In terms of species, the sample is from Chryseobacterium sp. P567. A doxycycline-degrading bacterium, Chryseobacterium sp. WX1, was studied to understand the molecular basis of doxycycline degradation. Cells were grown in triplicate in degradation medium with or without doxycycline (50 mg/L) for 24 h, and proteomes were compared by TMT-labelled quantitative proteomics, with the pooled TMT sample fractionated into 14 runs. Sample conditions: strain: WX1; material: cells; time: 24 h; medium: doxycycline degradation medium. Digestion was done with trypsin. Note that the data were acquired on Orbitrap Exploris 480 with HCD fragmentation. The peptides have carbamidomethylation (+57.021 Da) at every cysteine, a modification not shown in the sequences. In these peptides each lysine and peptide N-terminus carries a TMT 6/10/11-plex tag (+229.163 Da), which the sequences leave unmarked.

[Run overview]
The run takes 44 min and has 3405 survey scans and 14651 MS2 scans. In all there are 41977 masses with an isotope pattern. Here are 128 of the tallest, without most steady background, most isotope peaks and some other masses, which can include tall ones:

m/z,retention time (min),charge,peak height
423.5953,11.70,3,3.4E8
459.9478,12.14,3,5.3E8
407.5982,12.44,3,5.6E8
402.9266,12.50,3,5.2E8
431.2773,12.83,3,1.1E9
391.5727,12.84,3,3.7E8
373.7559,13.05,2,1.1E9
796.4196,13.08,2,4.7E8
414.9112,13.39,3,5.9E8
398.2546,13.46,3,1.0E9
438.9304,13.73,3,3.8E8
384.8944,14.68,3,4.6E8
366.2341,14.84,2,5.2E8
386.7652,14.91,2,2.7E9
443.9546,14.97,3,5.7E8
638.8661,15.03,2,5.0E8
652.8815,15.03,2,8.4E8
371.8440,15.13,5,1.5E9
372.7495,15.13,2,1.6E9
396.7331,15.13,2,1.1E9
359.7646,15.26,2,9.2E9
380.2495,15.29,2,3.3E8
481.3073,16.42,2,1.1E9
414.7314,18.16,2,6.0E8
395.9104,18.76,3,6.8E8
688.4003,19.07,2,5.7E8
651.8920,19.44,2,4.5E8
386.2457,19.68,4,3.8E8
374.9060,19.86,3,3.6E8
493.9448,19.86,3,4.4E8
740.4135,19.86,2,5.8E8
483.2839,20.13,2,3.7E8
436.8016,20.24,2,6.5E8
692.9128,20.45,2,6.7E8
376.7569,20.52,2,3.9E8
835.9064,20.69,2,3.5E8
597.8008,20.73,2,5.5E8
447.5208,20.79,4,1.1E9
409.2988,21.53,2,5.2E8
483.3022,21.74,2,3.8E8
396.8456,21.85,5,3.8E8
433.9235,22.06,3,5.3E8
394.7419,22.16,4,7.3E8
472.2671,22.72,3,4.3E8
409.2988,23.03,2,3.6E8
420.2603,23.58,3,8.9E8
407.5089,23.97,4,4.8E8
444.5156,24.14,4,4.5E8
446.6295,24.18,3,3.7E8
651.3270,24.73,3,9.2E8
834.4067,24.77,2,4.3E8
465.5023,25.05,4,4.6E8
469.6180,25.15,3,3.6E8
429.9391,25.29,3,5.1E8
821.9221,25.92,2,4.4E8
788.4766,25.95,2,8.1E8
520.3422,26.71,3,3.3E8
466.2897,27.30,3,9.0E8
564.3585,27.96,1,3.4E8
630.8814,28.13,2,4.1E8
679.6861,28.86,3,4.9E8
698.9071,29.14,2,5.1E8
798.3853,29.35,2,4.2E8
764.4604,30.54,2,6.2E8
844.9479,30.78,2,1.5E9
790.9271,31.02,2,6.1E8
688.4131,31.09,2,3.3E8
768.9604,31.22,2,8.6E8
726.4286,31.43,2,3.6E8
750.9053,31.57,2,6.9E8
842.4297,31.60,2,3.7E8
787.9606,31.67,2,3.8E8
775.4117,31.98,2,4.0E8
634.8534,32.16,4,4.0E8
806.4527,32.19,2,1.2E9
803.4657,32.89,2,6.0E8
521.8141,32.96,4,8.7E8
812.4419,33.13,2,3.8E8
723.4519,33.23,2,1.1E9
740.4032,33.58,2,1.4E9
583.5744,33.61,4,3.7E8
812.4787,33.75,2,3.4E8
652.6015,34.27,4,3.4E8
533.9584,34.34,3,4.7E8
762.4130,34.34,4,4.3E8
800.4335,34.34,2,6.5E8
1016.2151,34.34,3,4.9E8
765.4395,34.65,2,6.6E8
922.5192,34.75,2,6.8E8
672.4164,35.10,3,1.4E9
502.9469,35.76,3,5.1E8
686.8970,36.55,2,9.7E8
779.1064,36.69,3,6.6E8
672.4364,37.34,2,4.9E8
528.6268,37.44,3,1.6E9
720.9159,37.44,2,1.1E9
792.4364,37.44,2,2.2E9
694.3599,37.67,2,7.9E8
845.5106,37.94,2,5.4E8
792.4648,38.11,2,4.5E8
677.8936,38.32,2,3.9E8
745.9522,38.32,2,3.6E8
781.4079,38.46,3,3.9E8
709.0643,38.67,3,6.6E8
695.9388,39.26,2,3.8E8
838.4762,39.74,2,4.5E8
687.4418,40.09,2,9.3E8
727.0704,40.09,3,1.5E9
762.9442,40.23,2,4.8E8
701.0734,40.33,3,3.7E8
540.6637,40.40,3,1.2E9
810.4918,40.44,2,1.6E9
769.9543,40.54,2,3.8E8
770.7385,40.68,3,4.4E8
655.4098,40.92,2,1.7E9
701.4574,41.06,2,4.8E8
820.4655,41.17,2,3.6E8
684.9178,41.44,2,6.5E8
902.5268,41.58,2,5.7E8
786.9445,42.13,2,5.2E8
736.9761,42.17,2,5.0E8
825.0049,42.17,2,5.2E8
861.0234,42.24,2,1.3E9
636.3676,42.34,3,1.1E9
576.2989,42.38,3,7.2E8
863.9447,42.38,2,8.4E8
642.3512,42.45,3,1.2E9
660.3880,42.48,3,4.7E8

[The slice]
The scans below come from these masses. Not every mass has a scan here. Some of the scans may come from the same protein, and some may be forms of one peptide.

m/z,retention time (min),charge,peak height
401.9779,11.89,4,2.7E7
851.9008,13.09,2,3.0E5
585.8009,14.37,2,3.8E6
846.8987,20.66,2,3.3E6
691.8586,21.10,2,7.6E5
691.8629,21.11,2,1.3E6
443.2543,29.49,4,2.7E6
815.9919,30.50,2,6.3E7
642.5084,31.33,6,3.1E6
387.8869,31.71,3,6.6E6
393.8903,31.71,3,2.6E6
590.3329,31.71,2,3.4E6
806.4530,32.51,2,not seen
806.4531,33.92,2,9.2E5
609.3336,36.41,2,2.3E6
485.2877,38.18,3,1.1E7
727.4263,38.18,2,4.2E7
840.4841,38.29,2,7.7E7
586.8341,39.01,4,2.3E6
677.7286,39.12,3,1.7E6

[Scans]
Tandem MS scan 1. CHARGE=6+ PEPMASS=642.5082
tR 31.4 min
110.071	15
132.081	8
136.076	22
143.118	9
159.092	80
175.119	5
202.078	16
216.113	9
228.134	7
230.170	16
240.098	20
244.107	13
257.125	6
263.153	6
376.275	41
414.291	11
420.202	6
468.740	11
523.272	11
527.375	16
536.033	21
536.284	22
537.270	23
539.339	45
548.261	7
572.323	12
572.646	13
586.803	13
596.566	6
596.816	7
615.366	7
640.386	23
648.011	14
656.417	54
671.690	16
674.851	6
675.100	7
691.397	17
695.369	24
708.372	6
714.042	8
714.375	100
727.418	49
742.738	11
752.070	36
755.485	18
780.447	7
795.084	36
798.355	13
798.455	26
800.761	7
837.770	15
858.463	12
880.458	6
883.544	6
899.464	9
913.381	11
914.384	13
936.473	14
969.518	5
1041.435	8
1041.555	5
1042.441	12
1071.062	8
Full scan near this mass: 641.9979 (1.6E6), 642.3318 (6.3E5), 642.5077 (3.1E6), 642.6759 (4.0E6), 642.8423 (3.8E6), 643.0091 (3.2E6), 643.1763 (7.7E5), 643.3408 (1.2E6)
Rank 1: THGAGPADHVGKEPE(me)GAGIEQQGLGWASTYK
ID confidence: 0.70
Alternative assignments: THGAGPADHVGKEPEGAGIE(me)QQGLGWASTYK (confidence 0.05); THGAGPADHVGKE(me)PEGAGIEQQGLGWASTYK (confidence 0.05)
Marked peaks (best match): 714.375 (b(18)(3+)), 159.092 (imm(W)), 727.418 (y(4)), 539.339 (y(2)), 376.275 (y(1)), 752.070 (b(19)(3+)), 795.084 (b(20)(3+)), 798.455 (y(5)), 695.369 (b(17)(3+)), 537.270 (b(9)(2+)), 640.386 (y(3)), 136.076 (imm(Y)), 230.170 (whole tag), 671.690 (b(16)(3+)), 837.770 (b(21)(3+)), 110.071 (imm(H)), 936.473 (b(8)), 572.646 (b(13)(3+)), 586.803 (b(10)(2+)), 244.107 (GW internal), 858.463 (b(13)(2+)), 468.740 (b(8)(2+)), 899.464 (b(23)(3+)), 216.113 (GW-CO internal), 1071.062 (b(18)(2+)), 228.134 (GLG internal), 780.447 (y(5)-H2O), 263.153 (b(3)(2+)), 257.125 (QQ internal), 880.458 (b(22)(3+)), 969.518 (b(15)-H2O(2+)), 1041.555 (y(7))

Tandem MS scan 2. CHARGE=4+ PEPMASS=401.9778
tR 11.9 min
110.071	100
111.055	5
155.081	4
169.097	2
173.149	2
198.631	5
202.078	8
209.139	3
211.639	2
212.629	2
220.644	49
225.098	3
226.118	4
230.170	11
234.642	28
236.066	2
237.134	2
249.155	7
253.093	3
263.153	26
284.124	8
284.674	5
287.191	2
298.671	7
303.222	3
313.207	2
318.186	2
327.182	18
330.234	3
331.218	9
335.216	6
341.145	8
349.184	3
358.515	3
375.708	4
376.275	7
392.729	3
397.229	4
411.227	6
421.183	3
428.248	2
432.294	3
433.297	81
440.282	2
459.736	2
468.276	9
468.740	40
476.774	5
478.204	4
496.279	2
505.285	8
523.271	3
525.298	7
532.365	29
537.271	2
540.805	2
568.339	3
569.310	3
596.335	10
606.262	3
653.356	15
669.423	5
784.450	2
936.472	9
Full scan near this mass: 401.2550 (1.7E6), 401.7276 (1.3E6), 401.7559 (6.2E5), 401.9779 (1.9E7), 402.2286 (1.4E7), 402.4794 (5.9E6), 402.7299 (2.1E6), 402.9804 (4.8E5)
Rank 1: THGAGPADHVGK
ID confidence: 0.99
Marked peaks: 110.071 (imm(H)), 433.297 (y(2)), 468.740 (b(8)(2+)), 532.365 (y(3)), 234.642 (b(2)(2+)), 263.153 (b(3)(2+)), 327.182 (b(5)(2+)), 653.356 (b(5)), 230.170 (whole tag), 596.335 (b(4)), 936.472 (b(8)), 331.218 (b(1)), 468.276 (b(2)), 284.124 (PAD internal), 505.285 (y(8)(2+)), 341.145 (GPAD internal), 525.298 (b(3)), 298.671 (b(4)(2+)), 376.275 (y(1)), 411.227 (b(7)(2+)), 335.216 (y(4)(2+)), 476.774 (y(7)(2+)), 669.423 (y(4)), 375.708 (b(6)(2+)), 226.118 (AGP internal), 155.081 (GP internal), 253.093 (DH internal), 568.339 (a(4)), 225.098 (DH-CO internal), 358.515 (b(9)(3+)), 303.222 (a(1)), 209.139 (HV-CO internal), 569.310 (y(10)(2+)), 392.729 (y(5)(2+)), 421.183 (PADH internal), 440.282 (a(2)), 428.248 (y(6)(2+)), 237.134 (HV internal), 496.279 (y(8)-H2O(2+)), 537.271 (b(9)(2+)), 784.450 (y(5)), 459.736 (b(8)-H2O(2+)), 540.805 (y(9)(2+)), 318.186 (y(7)(3+)), 169.097 (PA internal)

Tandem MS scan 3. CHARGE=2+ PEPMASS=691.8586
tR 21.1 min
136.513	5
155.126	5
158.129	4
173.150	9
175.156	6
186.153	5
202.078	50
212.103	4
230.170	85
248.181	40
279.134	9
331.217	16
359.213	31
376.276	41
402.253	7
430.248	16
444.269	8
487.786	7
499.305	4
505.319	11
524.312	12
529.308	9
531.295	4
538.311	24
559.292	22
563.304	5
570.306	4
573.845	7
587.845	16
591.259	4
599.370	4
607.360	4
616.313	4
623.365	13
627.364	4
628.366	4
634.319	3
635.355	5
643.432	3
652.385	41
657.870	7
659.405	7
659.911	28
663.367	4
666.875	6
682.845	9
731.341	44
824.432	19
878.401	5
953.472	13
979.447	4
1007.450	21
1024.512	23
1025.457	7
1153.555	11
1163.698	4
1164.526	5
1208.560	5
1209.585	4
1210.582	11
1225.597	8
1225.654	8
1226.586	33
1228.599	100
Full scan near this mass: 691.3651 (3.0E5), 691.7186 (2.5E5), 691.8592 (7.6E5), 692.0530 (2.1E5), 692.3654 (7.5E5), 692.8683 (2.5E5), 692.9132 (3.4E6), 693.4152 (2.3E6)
Rank 1: EAEGDFEK
ID confidence: 0.90
Marked peaks: 230.170 (whole tag), 731.341 (b(5)), 652.385 (y(3)), 376.276 (y(1)), 359.213 (b(1)), 1024.512 (y(7)), 559.292 (b(3)), 1007.450 (b(7)), 824.432 (y(5)), 430.248 (b(2)), 331.217 (a(1)), 953.472 (y(6)), 505.319 (y(2)), 402.253 (a(2)), 635.355 (y(3)-NH3), 878.401 (b(6)), 616.313 (b(4)), 531.295 (a(3))

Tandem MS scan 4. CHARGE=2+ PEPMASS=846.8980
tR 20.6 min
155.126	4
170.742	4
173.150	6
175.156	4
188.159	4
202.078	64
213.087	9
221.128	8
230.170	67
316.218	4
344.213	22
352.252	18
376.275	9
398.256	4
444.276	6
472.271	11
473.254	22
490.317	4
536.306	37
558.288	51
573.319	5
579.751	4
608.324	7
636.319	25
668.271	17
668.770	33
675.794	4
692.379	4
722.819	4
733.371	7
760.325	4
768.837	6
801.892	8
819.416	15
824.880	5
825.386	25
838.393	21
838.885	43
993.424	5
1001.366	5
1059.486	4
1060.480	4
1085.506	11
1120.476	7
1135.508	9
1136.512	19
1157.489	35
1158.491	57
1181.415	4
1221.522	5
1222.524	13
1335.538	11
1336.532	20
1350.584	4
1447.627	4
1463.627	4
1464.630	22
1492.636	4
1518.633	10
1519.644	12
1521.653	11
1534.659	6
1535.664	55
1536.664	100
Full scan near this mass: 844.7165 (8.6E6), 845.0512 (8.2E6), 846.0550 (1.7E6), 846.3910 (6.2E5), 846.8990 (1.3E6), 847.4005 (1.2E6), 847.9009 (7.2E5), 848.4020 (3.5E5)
Rank 1: NQTGAGMMDCK, carrying a sodium ion in place of a proton (+21.982 Da) at an undetermined site
ID confidence: 0.90
Marked peaks: 230.170 (whole tag), 536.306 (y(2)), 1157.489 (b(9)), 344.213 (b(1)), 472.271 (b(2)), 376.275 (y(1)), 1120.476 (y(8)), 444.276 (a(2)), 573.319 (b(3)), 1221.522 (y(9)), 316.218 (a(1))

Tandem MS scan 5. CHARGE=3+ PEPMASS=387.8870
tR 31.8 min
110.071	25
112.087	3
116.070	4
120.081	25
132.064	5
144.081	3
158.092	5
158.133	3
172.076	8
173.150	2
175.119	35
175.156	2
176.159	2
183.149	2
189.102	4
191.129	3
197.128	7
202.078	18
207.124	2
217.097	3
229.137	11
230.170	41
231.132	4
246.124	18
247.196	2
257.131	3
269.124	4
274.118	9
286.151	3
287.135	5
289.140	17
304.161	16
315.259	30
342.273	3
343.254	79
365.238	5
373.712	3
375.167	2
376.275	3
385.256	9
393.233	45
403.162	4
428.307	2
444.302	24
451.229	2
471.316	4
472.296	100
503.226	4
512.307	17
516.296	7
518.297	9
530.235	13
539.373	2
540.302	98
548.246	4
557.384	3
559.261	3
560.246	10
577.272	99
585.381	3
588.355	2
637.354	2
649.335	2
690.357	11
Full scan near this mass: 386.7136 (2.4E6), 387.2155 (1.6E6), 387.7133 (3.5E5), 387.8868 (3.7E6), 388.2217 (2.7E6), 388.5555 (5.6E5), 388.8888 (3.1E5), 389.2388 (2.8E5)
Rank 1: IEIGS(-h2o)FER
ID confidence: 0.90
Marked peaks: 472.296 (b(2)), 577.272 (y(5)), 343.254 (b(1)), 230.170 (whole tag), 175.119 (y(1)), 315.259 (a(1)), 120.081 (imm(F)), 444.302 (a(2)), 289.140 (y(5)(2+)), 304.161 (y(2)), 690.357 (y(6)), 560.246 (y(5)-NH3), 274.118 (GS(-h2o)F internal), 158.092 (y(1)-NH3), 287.135 (y(2)-NH3), 403.162 (GS(-h2o)FE internal), 503.226 (y(4)-NH3), 189.102 (S(-h2o)F-CO internal), 217.097 (S(-h2o)F internal), 286.151 (y(2)-H2O), 112.087 (imm(R-NH3)), 559.261 (y(5)-H2O), 585.381 (b(3)), 557.384 (a(3)), 451.229 (y(3))

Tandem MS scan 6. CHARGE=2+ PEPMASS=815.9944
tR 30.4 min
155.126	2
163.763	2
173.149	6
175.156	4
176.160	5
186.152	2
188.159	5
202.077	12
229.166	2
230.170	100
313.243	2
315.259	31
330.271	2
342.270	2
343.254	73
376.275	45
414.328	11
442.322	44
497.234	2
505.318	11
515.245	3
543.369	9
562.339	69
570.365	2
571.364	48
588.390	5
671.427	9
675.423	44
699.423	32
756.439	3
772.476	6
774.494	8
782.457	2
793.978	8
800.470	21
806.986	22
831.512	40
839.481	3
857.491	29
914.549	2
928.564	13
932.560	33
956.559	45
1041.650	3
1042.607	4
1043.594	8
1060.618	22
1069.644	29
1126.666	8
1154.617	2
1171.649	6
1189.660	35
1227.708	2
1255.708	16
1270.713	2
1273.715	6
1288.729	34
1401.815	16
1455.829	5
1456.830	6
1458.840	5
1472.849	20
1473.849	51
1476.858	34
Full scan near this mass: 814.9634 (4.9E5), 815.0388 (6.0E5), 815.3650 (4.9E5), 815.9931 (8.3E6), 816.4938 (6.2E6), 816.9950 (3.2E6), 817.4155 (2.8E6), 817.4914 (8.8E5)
Rank 1: LVEQTGVIGEK
ID confidence: 0.99
Marked peaks: 230.170 (whole tag), 343.254 (b(1)), 562.339 (y(3)), 571.364 (b(3)), 956.559 (b(7)), 376.275 (y(1)), 442.322 (b(2)), 675.423 (y(4)), 831.512 (y(6)), 1189.660 (y(9)), 1288.729 (y(10)), 932.560 (y(7)), 699.423 (b(4)), 315.259 (a(1)), 857.491 (b(6)), 1069.644 (b(8)), 806.986 (precursor-H2O(2+)), 1060.618 (y(8)), 800.470 (b(5)), 1255.708 (b(10)), 928.564 (a(7)), 414.328 (a(2)), 505.318 (y(2)), 671.427 (a(4)), 543.369 (a(3)), 1043.594 (y(8)-NH3), 774.494 (y(5)), 1126.666 (b(9)), 772.476 (a(5)), 1171.649 (y(9)-H2O), 1042.607 (y(8)-H2O), 1041.650 (a(8)), 839.481 (b(6)-H2O), 1227.708 (a(10)), 914.549 (y(7)-H2O), 1270.713 (y(10)-H2O), 782.457 (b(5)-H2O)

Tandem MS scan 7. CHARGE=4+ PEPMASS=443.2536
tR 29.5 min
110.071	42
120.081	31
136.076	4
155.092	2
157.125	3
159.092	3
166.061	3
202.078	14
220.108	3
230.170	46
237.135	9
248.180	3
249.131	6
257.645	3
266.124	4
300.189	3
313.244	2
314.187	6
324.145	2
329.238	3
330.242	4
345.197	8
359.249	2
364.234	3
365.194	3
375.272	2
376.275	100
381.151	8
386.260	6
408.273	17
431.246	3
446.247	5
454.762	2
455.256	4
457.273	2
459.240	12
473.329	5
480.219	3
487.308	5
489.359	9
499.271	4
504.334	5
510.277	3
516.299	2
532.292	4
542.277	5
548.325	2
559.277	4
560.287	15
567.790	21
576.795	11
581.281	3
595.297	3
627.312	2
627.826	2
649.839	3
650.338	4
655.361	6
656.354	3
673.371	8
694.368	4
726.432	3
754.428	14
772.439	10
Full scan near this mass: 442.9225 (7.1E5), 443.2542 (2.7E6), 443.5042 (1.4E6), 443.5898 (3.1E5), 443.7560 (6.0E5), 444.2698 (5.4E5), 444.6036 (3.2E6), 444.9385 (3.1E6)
Rank 1: no peptide assigned

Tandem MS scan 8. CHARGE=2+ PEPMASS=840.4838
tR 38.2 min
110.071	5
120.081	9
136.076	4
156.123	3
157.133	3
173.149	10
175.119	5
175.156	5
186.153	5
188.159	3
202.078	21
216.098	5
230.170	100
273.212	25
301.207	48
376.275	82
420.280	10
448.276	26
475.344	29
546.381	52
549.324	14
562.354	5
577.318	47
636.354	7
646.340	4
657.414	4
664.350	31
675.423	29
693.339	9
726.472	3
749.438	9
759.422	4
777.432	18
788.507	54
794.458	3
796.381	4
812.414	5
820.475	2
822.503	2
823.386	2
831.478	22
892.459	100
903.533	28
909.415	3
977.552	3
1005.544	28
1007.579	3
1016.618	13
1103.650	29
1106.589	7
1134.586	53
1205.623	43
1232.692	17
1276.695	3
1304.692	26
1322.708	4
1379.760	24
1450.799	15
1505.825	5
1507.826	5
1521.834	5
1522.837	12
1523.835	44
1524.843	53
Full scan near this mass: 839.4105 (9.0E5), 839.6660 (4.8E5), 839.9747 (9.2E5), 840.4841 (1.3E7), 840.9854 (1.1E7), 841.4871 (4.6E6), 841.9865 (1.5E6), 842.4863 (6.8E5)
Rank 1: AFESLDLEAVK
ID confidence: 0.99
Marked peaks: 230.170 (whole tag), 892.459 (b(6)), 376.275 (y(1)), 788.507 (y(5)), 1134.586 (b(8)), 546.381 (y(3)), 301.207 (b(1)), 577.318 (b(3)), 1205.623 (b(9)), 664.350 (b(4)), 475.344 (y(2)), 1103.650 (y(8)), 675.423 (y(4)), 1005.544 (b(7)), 903.533 (y(6)), 448.276 (b(2)), 1304.692 (b(10)), 273.212 (a(1)), 1379.760 (y(10)), 831.478 (precursor-H2O(2+)), 777.432 (b(5)), 1232.692 (y(9)), 549.324 (a(3)), 1016.618 (y(7)), 420.280 (a(2)), 749.438 (a(5)), 120.081 (imm(F)), 1106.589 (a(8)), 636.354 (a(4)), 759.422 (b(5)-H2O), 657.414 (y(4)-H2O), 646.340 (b(4)-H2O), 1276.695 (a(10)), 977.552 (a(7))

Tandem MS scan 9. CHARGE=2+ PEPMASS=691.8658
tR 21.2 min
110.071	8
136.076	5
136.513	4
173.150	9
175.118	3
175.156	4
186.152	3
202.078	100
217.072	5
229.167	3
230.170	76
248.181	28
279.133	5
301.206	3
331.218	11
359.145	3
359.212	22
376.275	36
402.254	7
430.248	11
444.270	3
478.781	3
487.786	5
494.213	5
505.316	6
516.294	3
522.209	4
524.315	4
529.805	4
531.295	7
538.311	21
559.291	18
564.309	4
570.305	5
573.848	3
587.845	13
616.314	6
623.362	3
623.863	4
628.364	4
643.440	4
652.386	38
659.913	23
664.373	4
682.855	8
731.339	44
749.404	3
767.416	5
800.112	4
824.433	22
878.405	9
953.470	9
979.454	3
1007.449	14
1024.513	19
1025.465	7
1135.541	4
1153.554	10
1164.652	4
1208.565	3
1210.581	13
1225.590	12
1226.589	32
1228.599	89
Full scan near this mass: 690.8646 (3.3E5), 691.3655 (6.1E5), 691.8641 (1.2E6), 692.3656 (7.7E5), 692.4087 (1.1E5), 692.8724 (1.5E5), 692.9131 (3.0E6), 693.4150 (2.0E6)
Same precursor as scan 3 and at about the same time. The peaks in common include that scan's b(6), b(7), y(1), y(2), y(3), y(5), y(6) and y(7).
Rank 1: EAEGDFEK
ID confidence: 0.99
Marked peaks: 230.170 (whole tag), 731.339 (b(5)), 652.386 (y(3)), 376.275 (y(1)), 359.212 (b(1)), 824.433 (y(5)), 1024.513 (y(7)), 559.291 (b(3)), 1007.449 (b(7)), 430.248 (b(2)), 331.218 (a(1)), 878.405 (b(6)), 953.470 (y(6)), 682.855 (precursor-H2O(2+)), 531.295 (a(3)), 402.254 (a(2)), 505.316 (y(2)), 616.314 (b(4)), 767.416 (y(4)), 979.454 (a(7)), 749.404 (y(4)-H2O)

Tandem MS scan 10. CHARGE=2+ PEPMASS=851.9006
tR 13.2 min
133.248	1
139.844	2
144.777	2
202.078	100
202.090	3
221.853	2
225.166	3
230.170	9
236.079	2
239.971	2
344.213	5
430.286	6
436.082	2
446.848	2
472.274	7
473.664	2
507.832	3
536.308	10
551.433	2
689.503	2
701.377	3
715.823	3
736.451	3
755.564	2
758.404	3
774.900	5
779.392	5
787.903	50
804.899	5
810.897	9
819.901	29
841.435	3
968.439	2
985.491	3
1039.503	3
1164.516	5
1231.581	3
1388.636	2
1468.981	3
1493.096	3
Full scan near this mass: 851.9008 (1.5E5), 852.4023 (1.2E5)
Against scan 4, the neutral mass is about 10.01 Da heavier. Recurring here: scan 4's b(1), b(2) and y(2).
Rank 1: NQTGAGM(ox)M(ox)DCK
ID confidence: 0.90
Marked peaks: 819.901 (precursor-CH4SO(2+)), 536.308 (y(2)), 230.170 (whole tag), 472.274 (b(2)), 344.213 (b(1)), 701.377 (b(5)), 841.435 (b(7)-CH4SO), 758.404 (b(6))

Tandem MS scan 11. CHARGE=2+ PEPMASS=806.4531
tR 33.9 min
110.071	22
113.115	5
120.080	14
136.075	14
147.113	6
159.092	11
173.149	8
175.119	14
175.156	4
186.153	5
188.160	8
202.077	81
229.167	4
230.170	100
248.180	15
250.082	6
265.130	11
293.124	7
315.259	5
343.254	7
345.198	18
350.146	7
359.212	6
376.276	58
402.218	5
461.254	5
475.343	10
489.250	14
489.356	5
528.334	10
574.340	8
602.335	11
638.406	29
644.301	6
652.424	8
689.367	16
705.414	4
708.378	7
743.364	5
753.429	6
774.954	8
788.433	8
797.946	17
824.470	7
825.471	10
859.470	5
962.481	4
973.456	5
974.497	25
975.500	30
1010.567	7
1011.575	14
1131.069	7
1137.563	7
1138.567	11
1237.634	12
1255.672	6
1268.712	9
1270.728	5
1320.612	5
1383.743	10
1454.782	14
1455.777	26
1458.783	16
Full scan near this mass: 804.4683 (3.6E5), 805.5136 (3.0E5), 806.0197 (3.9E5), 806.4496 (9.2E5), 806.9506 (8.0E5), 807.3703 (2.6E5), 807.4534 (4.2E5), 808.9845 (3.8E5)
Rank 1: DGSISVADYVK
ID confidence: 0.99
Marked peaks: 230.170 (whole tag), 376.276 (y(1)), 975.500 (b(8) 13C), 638.406 (y(3)), 974.497 (b(8)), 345.198 (b(1)), 797.946 (precursor-NH3(2+)), 689.367 (b(5)), 489.250 (b(3)), 136.075 (imm(Y)), 602.335 (b(4)), 475.343 (y(2)), 788.433 (b(6)), 574.340 (a(4)), 1010.567 (y(7)), 1137.563 (b(9)), 824.470 (y(5)), 753.429 (y(4)), 461.254 (a(3)), 402.218 (b(2)), 859.470 (b(7))

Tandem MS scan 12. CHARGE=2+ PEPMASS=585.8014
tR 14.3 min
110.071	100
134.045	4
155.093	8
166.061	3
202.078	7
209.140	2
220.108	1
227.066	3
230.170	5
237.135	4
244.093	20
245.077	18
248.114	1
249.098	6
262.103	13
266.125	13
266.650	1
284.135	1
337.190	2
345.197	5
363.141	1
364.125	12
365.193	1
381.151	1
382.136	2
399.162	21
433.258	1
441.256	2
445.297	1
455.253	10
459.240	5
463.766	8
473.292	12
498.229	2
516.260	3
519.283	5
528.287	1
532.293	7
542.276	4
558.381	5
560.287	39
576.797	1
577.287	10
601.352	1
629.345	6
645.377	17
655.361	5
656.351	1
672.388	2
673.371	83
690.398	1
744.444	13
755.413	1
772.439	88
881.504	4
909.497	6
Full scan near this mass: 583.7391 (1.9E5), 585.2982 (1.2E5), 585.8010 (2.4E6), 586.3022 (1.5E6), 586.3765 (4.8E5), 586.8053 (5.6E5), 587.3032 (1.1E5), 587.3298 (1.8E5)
Rank 1: DNTLVHQD
ID confidence: 0.99
Marked peaks: 110.071 (imm(H)), 772.439 (b(5)), 673.371 (b(4)), 560.287 (b(3)), 399.162 (y(3)), 244.093 (y(2)-H2O), 245.077 (y(2)-NH3), 645.377 (a(4)), 266.125 (HQ internal), 744.444 (a(5)), 262.103 (y(2)), 455.253 (b(6)(2+)), 577.287 (precursor-NH3(2+)), 532.293 (a(3)), 909.497 (b(6)), 519.283 (b(7)(2+)), 655.361 (b(4)-H2O), 230.170 (whole tag), 459.240 (b(2)), 345.197 (b(1)), 237.135 (VH internal), 542.276 (b(3)-H2O), 134.045 (y(1)), 881.504 (a(6)), 382.136 (y(3)-NH3), 209.140 (VH-CO internal), 498.229 (y(4)), 755.413 (b(5)-NH3), 656.351 (b(4)-NH3), 365.193 (VHQ internal), 381.151 (y(3)-H2O), 576.797 (precursor-H2O(2+))

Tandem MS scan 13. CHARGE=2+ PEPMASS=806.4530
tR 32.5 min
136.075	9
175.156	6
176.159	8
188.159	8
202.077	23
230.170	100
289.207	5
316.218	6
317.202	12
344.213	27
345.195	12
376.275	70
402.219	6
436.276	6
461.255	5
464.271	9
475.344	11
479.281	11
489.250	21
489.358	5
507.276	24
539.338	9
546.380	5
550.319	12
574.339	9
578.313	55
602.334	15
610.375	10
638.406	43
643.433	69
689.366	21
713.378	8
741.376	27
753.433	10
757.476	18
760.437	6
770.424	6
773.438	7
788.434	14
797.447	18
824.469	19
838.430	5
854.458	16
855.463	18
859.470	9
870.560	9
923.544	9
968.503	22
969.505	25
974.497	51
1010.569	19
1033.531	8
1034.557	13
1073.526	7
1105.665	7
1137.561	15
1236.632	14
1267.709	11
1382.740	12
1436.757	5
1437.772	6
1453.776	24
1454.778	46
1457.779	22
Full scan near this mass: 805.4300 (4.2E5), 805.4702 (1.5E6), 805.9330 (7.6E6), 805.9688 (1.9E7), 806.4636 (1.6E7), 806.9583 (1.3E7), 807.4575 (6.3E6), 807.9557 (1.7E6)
Same precursor as scan 11. The peaks in common include that scan's b(8), b(9), y(1), y(2), y(3), y(4), y(5) and y(7).
Rank 1: DGSISVADYVK
ID confidence: 0.99
Marked peaks: 230.170 (whole tag), 376.275 (y(1)), 974.497 (b(8)), 638.406 (y(3)), 689.366 (b(5)), 489.250 (b(3)), 1010.569 (y(7)), 824.469 (y(5)), 797.447 (precursor-H2O(2+)), 602.334 (b(4)), 1137.561 (b(9)), 1236.632 (b(10)), 788.434 (b(6)), 317.202 (a(1)), 345.195 (b(1)), 1267.709 (y(10)), 475.344 (y(2)), 753.433 (y(4)), 136.075 (imm(Y)), 574.339 (a(4)), 859.470 (b(7)), 923.544 (y(6)), 760.437 (a(6)), 402.219 (b(2)), 770.424 (b(6)-H2O), 461.255 (a(3))

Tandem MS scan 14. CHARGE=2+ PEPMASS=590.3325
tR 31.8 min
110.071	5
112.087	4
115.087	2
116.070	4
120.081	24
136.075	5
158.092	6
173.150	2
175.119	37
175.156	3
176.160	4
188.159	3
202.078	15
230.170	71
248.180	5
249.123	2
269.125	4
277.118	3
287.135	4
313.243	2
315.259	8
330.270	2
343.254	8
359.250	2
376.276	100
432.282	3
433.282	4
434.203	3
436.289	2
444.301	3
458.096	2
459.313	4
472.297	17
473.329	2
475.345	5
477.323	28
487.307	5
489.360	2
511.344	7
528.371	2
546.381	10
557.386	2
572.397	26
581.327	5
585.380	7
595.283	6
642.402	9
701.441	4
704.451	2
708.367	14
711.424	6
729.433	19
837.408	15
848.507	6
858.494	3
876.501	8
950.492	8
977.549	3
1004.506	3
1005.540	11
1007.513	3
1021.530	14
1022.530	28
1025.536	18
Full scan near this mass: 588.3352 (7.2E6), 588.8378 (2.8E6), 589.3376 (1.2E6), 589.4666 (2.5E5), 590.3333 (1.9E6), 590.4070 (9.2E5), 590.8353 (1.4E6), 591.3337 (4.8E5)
Compared with scan 5, the neutral mass is about 18.01 Da heavier. Recurring here: scan 5's b(1), b(2), b(3) and y(1). Shifted by that mass: scan 5's y(5) to 595.283, y(6) to 708.367.
Rank 1: IEIGSFER
ID confidence: 0.99
Marked peaks: 230.170 (whole tag), 175.119 (y(1)), 120.081 (imm(F)), 729.433 (b(5)), 472.297 (b(2)), 837.408 (y(7)), 708.367 (y(6)), 1005.540 (b(7)), 642.402 (b(4)), 315.259 (a(1)), 343.254 (b(1)), 876.501 (b(6)), 585.380 (b(3)), 158.092 (y(1)-NH3), 595.283 (y(5)), 711.424 (b(5)-H2O), 848.507 (a(6)), 581.327 (precursor-H2O(2+)), 701.441 (a(5)), 287.135 (y(2)-NH3), 112.087 (imm(R-NH3)), 444.301 (a(2)), 858.494 (b(6)-H2O), 977.549 (a(7)), 434.203 (y(3)-NH3), 557.386 (a(3))

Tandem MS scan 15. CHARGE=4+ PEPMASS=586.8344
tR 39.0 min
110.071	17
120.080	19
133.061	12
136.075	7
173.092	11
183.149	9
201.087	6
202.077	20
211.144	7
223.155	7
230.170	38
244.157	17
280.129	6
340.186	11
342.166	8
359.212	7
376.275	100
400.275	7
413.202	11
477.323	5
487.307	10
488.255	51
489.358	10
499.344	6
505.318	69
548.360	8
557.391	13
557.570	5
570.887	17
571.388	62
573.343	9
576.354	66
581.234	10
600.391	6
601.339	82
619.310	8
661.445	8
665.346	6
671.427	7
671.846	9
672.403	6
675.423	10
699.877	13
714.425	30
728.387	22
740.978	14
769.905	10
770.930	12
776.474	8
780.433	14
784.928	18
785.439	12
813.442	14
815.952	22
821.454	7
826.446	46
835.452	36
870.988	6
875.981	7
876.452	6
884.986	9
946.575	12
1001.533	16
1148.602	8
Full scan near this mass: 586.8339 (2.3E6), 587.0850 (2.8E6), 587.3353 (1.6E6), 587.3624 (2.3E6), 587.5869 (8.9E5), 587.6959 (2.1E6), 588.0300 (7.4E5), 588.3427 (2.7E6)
Rank 1: EELLATDFHGITVAEKL
ID confidence: 0.99
Marked peaks: 601.339 (b(3)), 488.255 (b(2)), 230.170 (whole tag), 714.425 (b(4)), 728.387 (b(11)(2+)), 815.952 (y(13)(2+)), 120.080 (imm(F)), 110.071 (imm(H)), 1001.533 (b(7)), 780.433 (y(12)(2+)), 489.358 (y(2)), 769.905 (b(12)-H2O(2+)), 573.343 (a(3)), 671.846 (b(10)(2+)), 1148.602 (b(8)), 359.212 (b(1)), 671.427 (y(4)-H2O), 672.403 (y(10)(2+)), 600.391 (y(3)-H2O)

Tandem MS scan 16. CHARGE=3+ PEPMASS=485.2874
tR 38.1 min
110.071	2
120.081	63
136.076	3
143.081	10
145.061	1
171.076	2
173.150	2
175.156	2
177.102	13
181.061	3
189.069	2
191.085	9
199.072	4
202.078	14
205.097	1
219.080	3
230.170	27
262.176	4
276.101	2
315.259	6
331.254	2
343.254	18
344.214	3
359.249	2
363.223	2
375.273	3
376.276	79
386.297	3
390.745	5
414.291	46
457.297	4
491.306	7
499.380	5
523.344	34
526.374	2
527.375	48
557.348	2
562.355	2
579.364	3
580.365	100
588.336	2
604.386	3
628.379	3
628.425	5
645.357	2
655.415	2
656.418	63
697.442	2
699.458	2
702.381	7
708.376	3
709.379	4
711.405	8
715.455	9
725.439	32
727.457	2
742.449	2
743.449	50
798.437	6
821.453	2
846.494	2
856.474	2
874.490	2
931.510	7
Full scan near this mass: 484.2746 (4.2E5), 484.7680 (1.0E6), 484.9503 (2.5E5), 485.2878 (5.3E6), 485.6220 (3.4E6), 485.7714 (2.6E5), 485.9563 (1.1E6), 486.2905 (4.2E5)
Rank 1: IALESMGFK
ID confidence: 0.99
Marked peaks: 580.365 (y(3)), 376.276 (y(1)), 120.081 (imm(F)), 656.418 (b(4)), 743.449 (b(5)), 527.375 (b(3)), 414.291 (b(2)), 523.344 (y(2)), 725.439 (b(5)-H2O), 230.170 (whole tag), 343.254 (b(1)), 177.102 (GF-CO internal), 715.455 (a(5)), 191.085 (SM-CO internal), 711.405 (y(4)), 931.510 (b(7)), 315.259 (a(1)), 798.437 (y(5)), 628.425 (a(4)), 499.380 (a(3)), 262.176 (y(2)(2+)), 386.297 (a(2)), 219.080 (SM internal), 874.490 (b(6)), 276.101 (SMG internal), 189.069 (MG internal), 846.494 (a(6)), 856.474 (b(6)-H2O), 359.249 (y(1)-NH3), 562.355 (y(3)-H2O), 205.097 (GF internal)

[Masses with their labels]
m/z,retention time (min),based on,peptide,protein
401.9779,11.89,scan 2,THGAGPADHVGK,katG
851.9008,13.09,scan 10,NQTGAGM(ox)M(ox)DCK,tsf
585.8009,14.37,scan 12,DNTLVHQD,tsf
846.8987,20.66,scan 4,NQTGAGMMDCK + a sodium ion in place of a proton (+21.982 Da) (site open),tsf
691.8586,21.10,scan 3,EAEGDFEK,tsf
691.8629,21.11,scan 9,EAEGDFEK,tsf
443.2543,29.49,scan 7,not assigned,-
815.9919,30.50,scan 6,LVEQTGVIGEK,tsf
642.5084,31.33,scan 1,THGAGPADHVGKEPE(me)GAGIEQQGLGWASTYK (site uncertain),katG
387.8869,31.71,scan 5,IEIGS(-h2o)FER,tsf
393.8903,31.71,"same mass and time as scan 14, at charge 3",IEIGSFER,tsf
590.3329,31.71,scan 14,IEIGSFER,tsf
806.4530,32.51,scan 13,DGSISVADYVK,tsf
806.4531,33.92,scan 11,DGSISVADYVK,tsf
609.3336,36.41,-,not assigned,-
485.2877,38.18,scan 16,IALESMGFK,katG
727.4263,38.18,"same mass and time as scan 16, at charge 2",IALESMGFK,katG
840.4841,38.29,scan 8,AFESLDLEAVK,katG
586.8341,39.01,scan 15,EELLATDFHGITVAEKL,tsf
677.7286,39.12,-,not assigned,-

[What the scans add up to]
- Scans 1, 2, 8 and 16: 4 peptides of Catalase-peroxidase (katG, A0A411DK29, Chryseobacterium indologenes). These scans cover residues 61-71, 165-173 and 295-325 of its 759 residues.
- Scans 3, 4, 5, 6, 9, 10, 11, 12, 13, 14 and 15: 7 peptides of Elongation factor Ts (tsf, A0A411DHV7, Chryseobacterium indologenes). These scans cover residues 15-25, 30-37, 110-144, 237-244 and 248-258 of its 274 residues.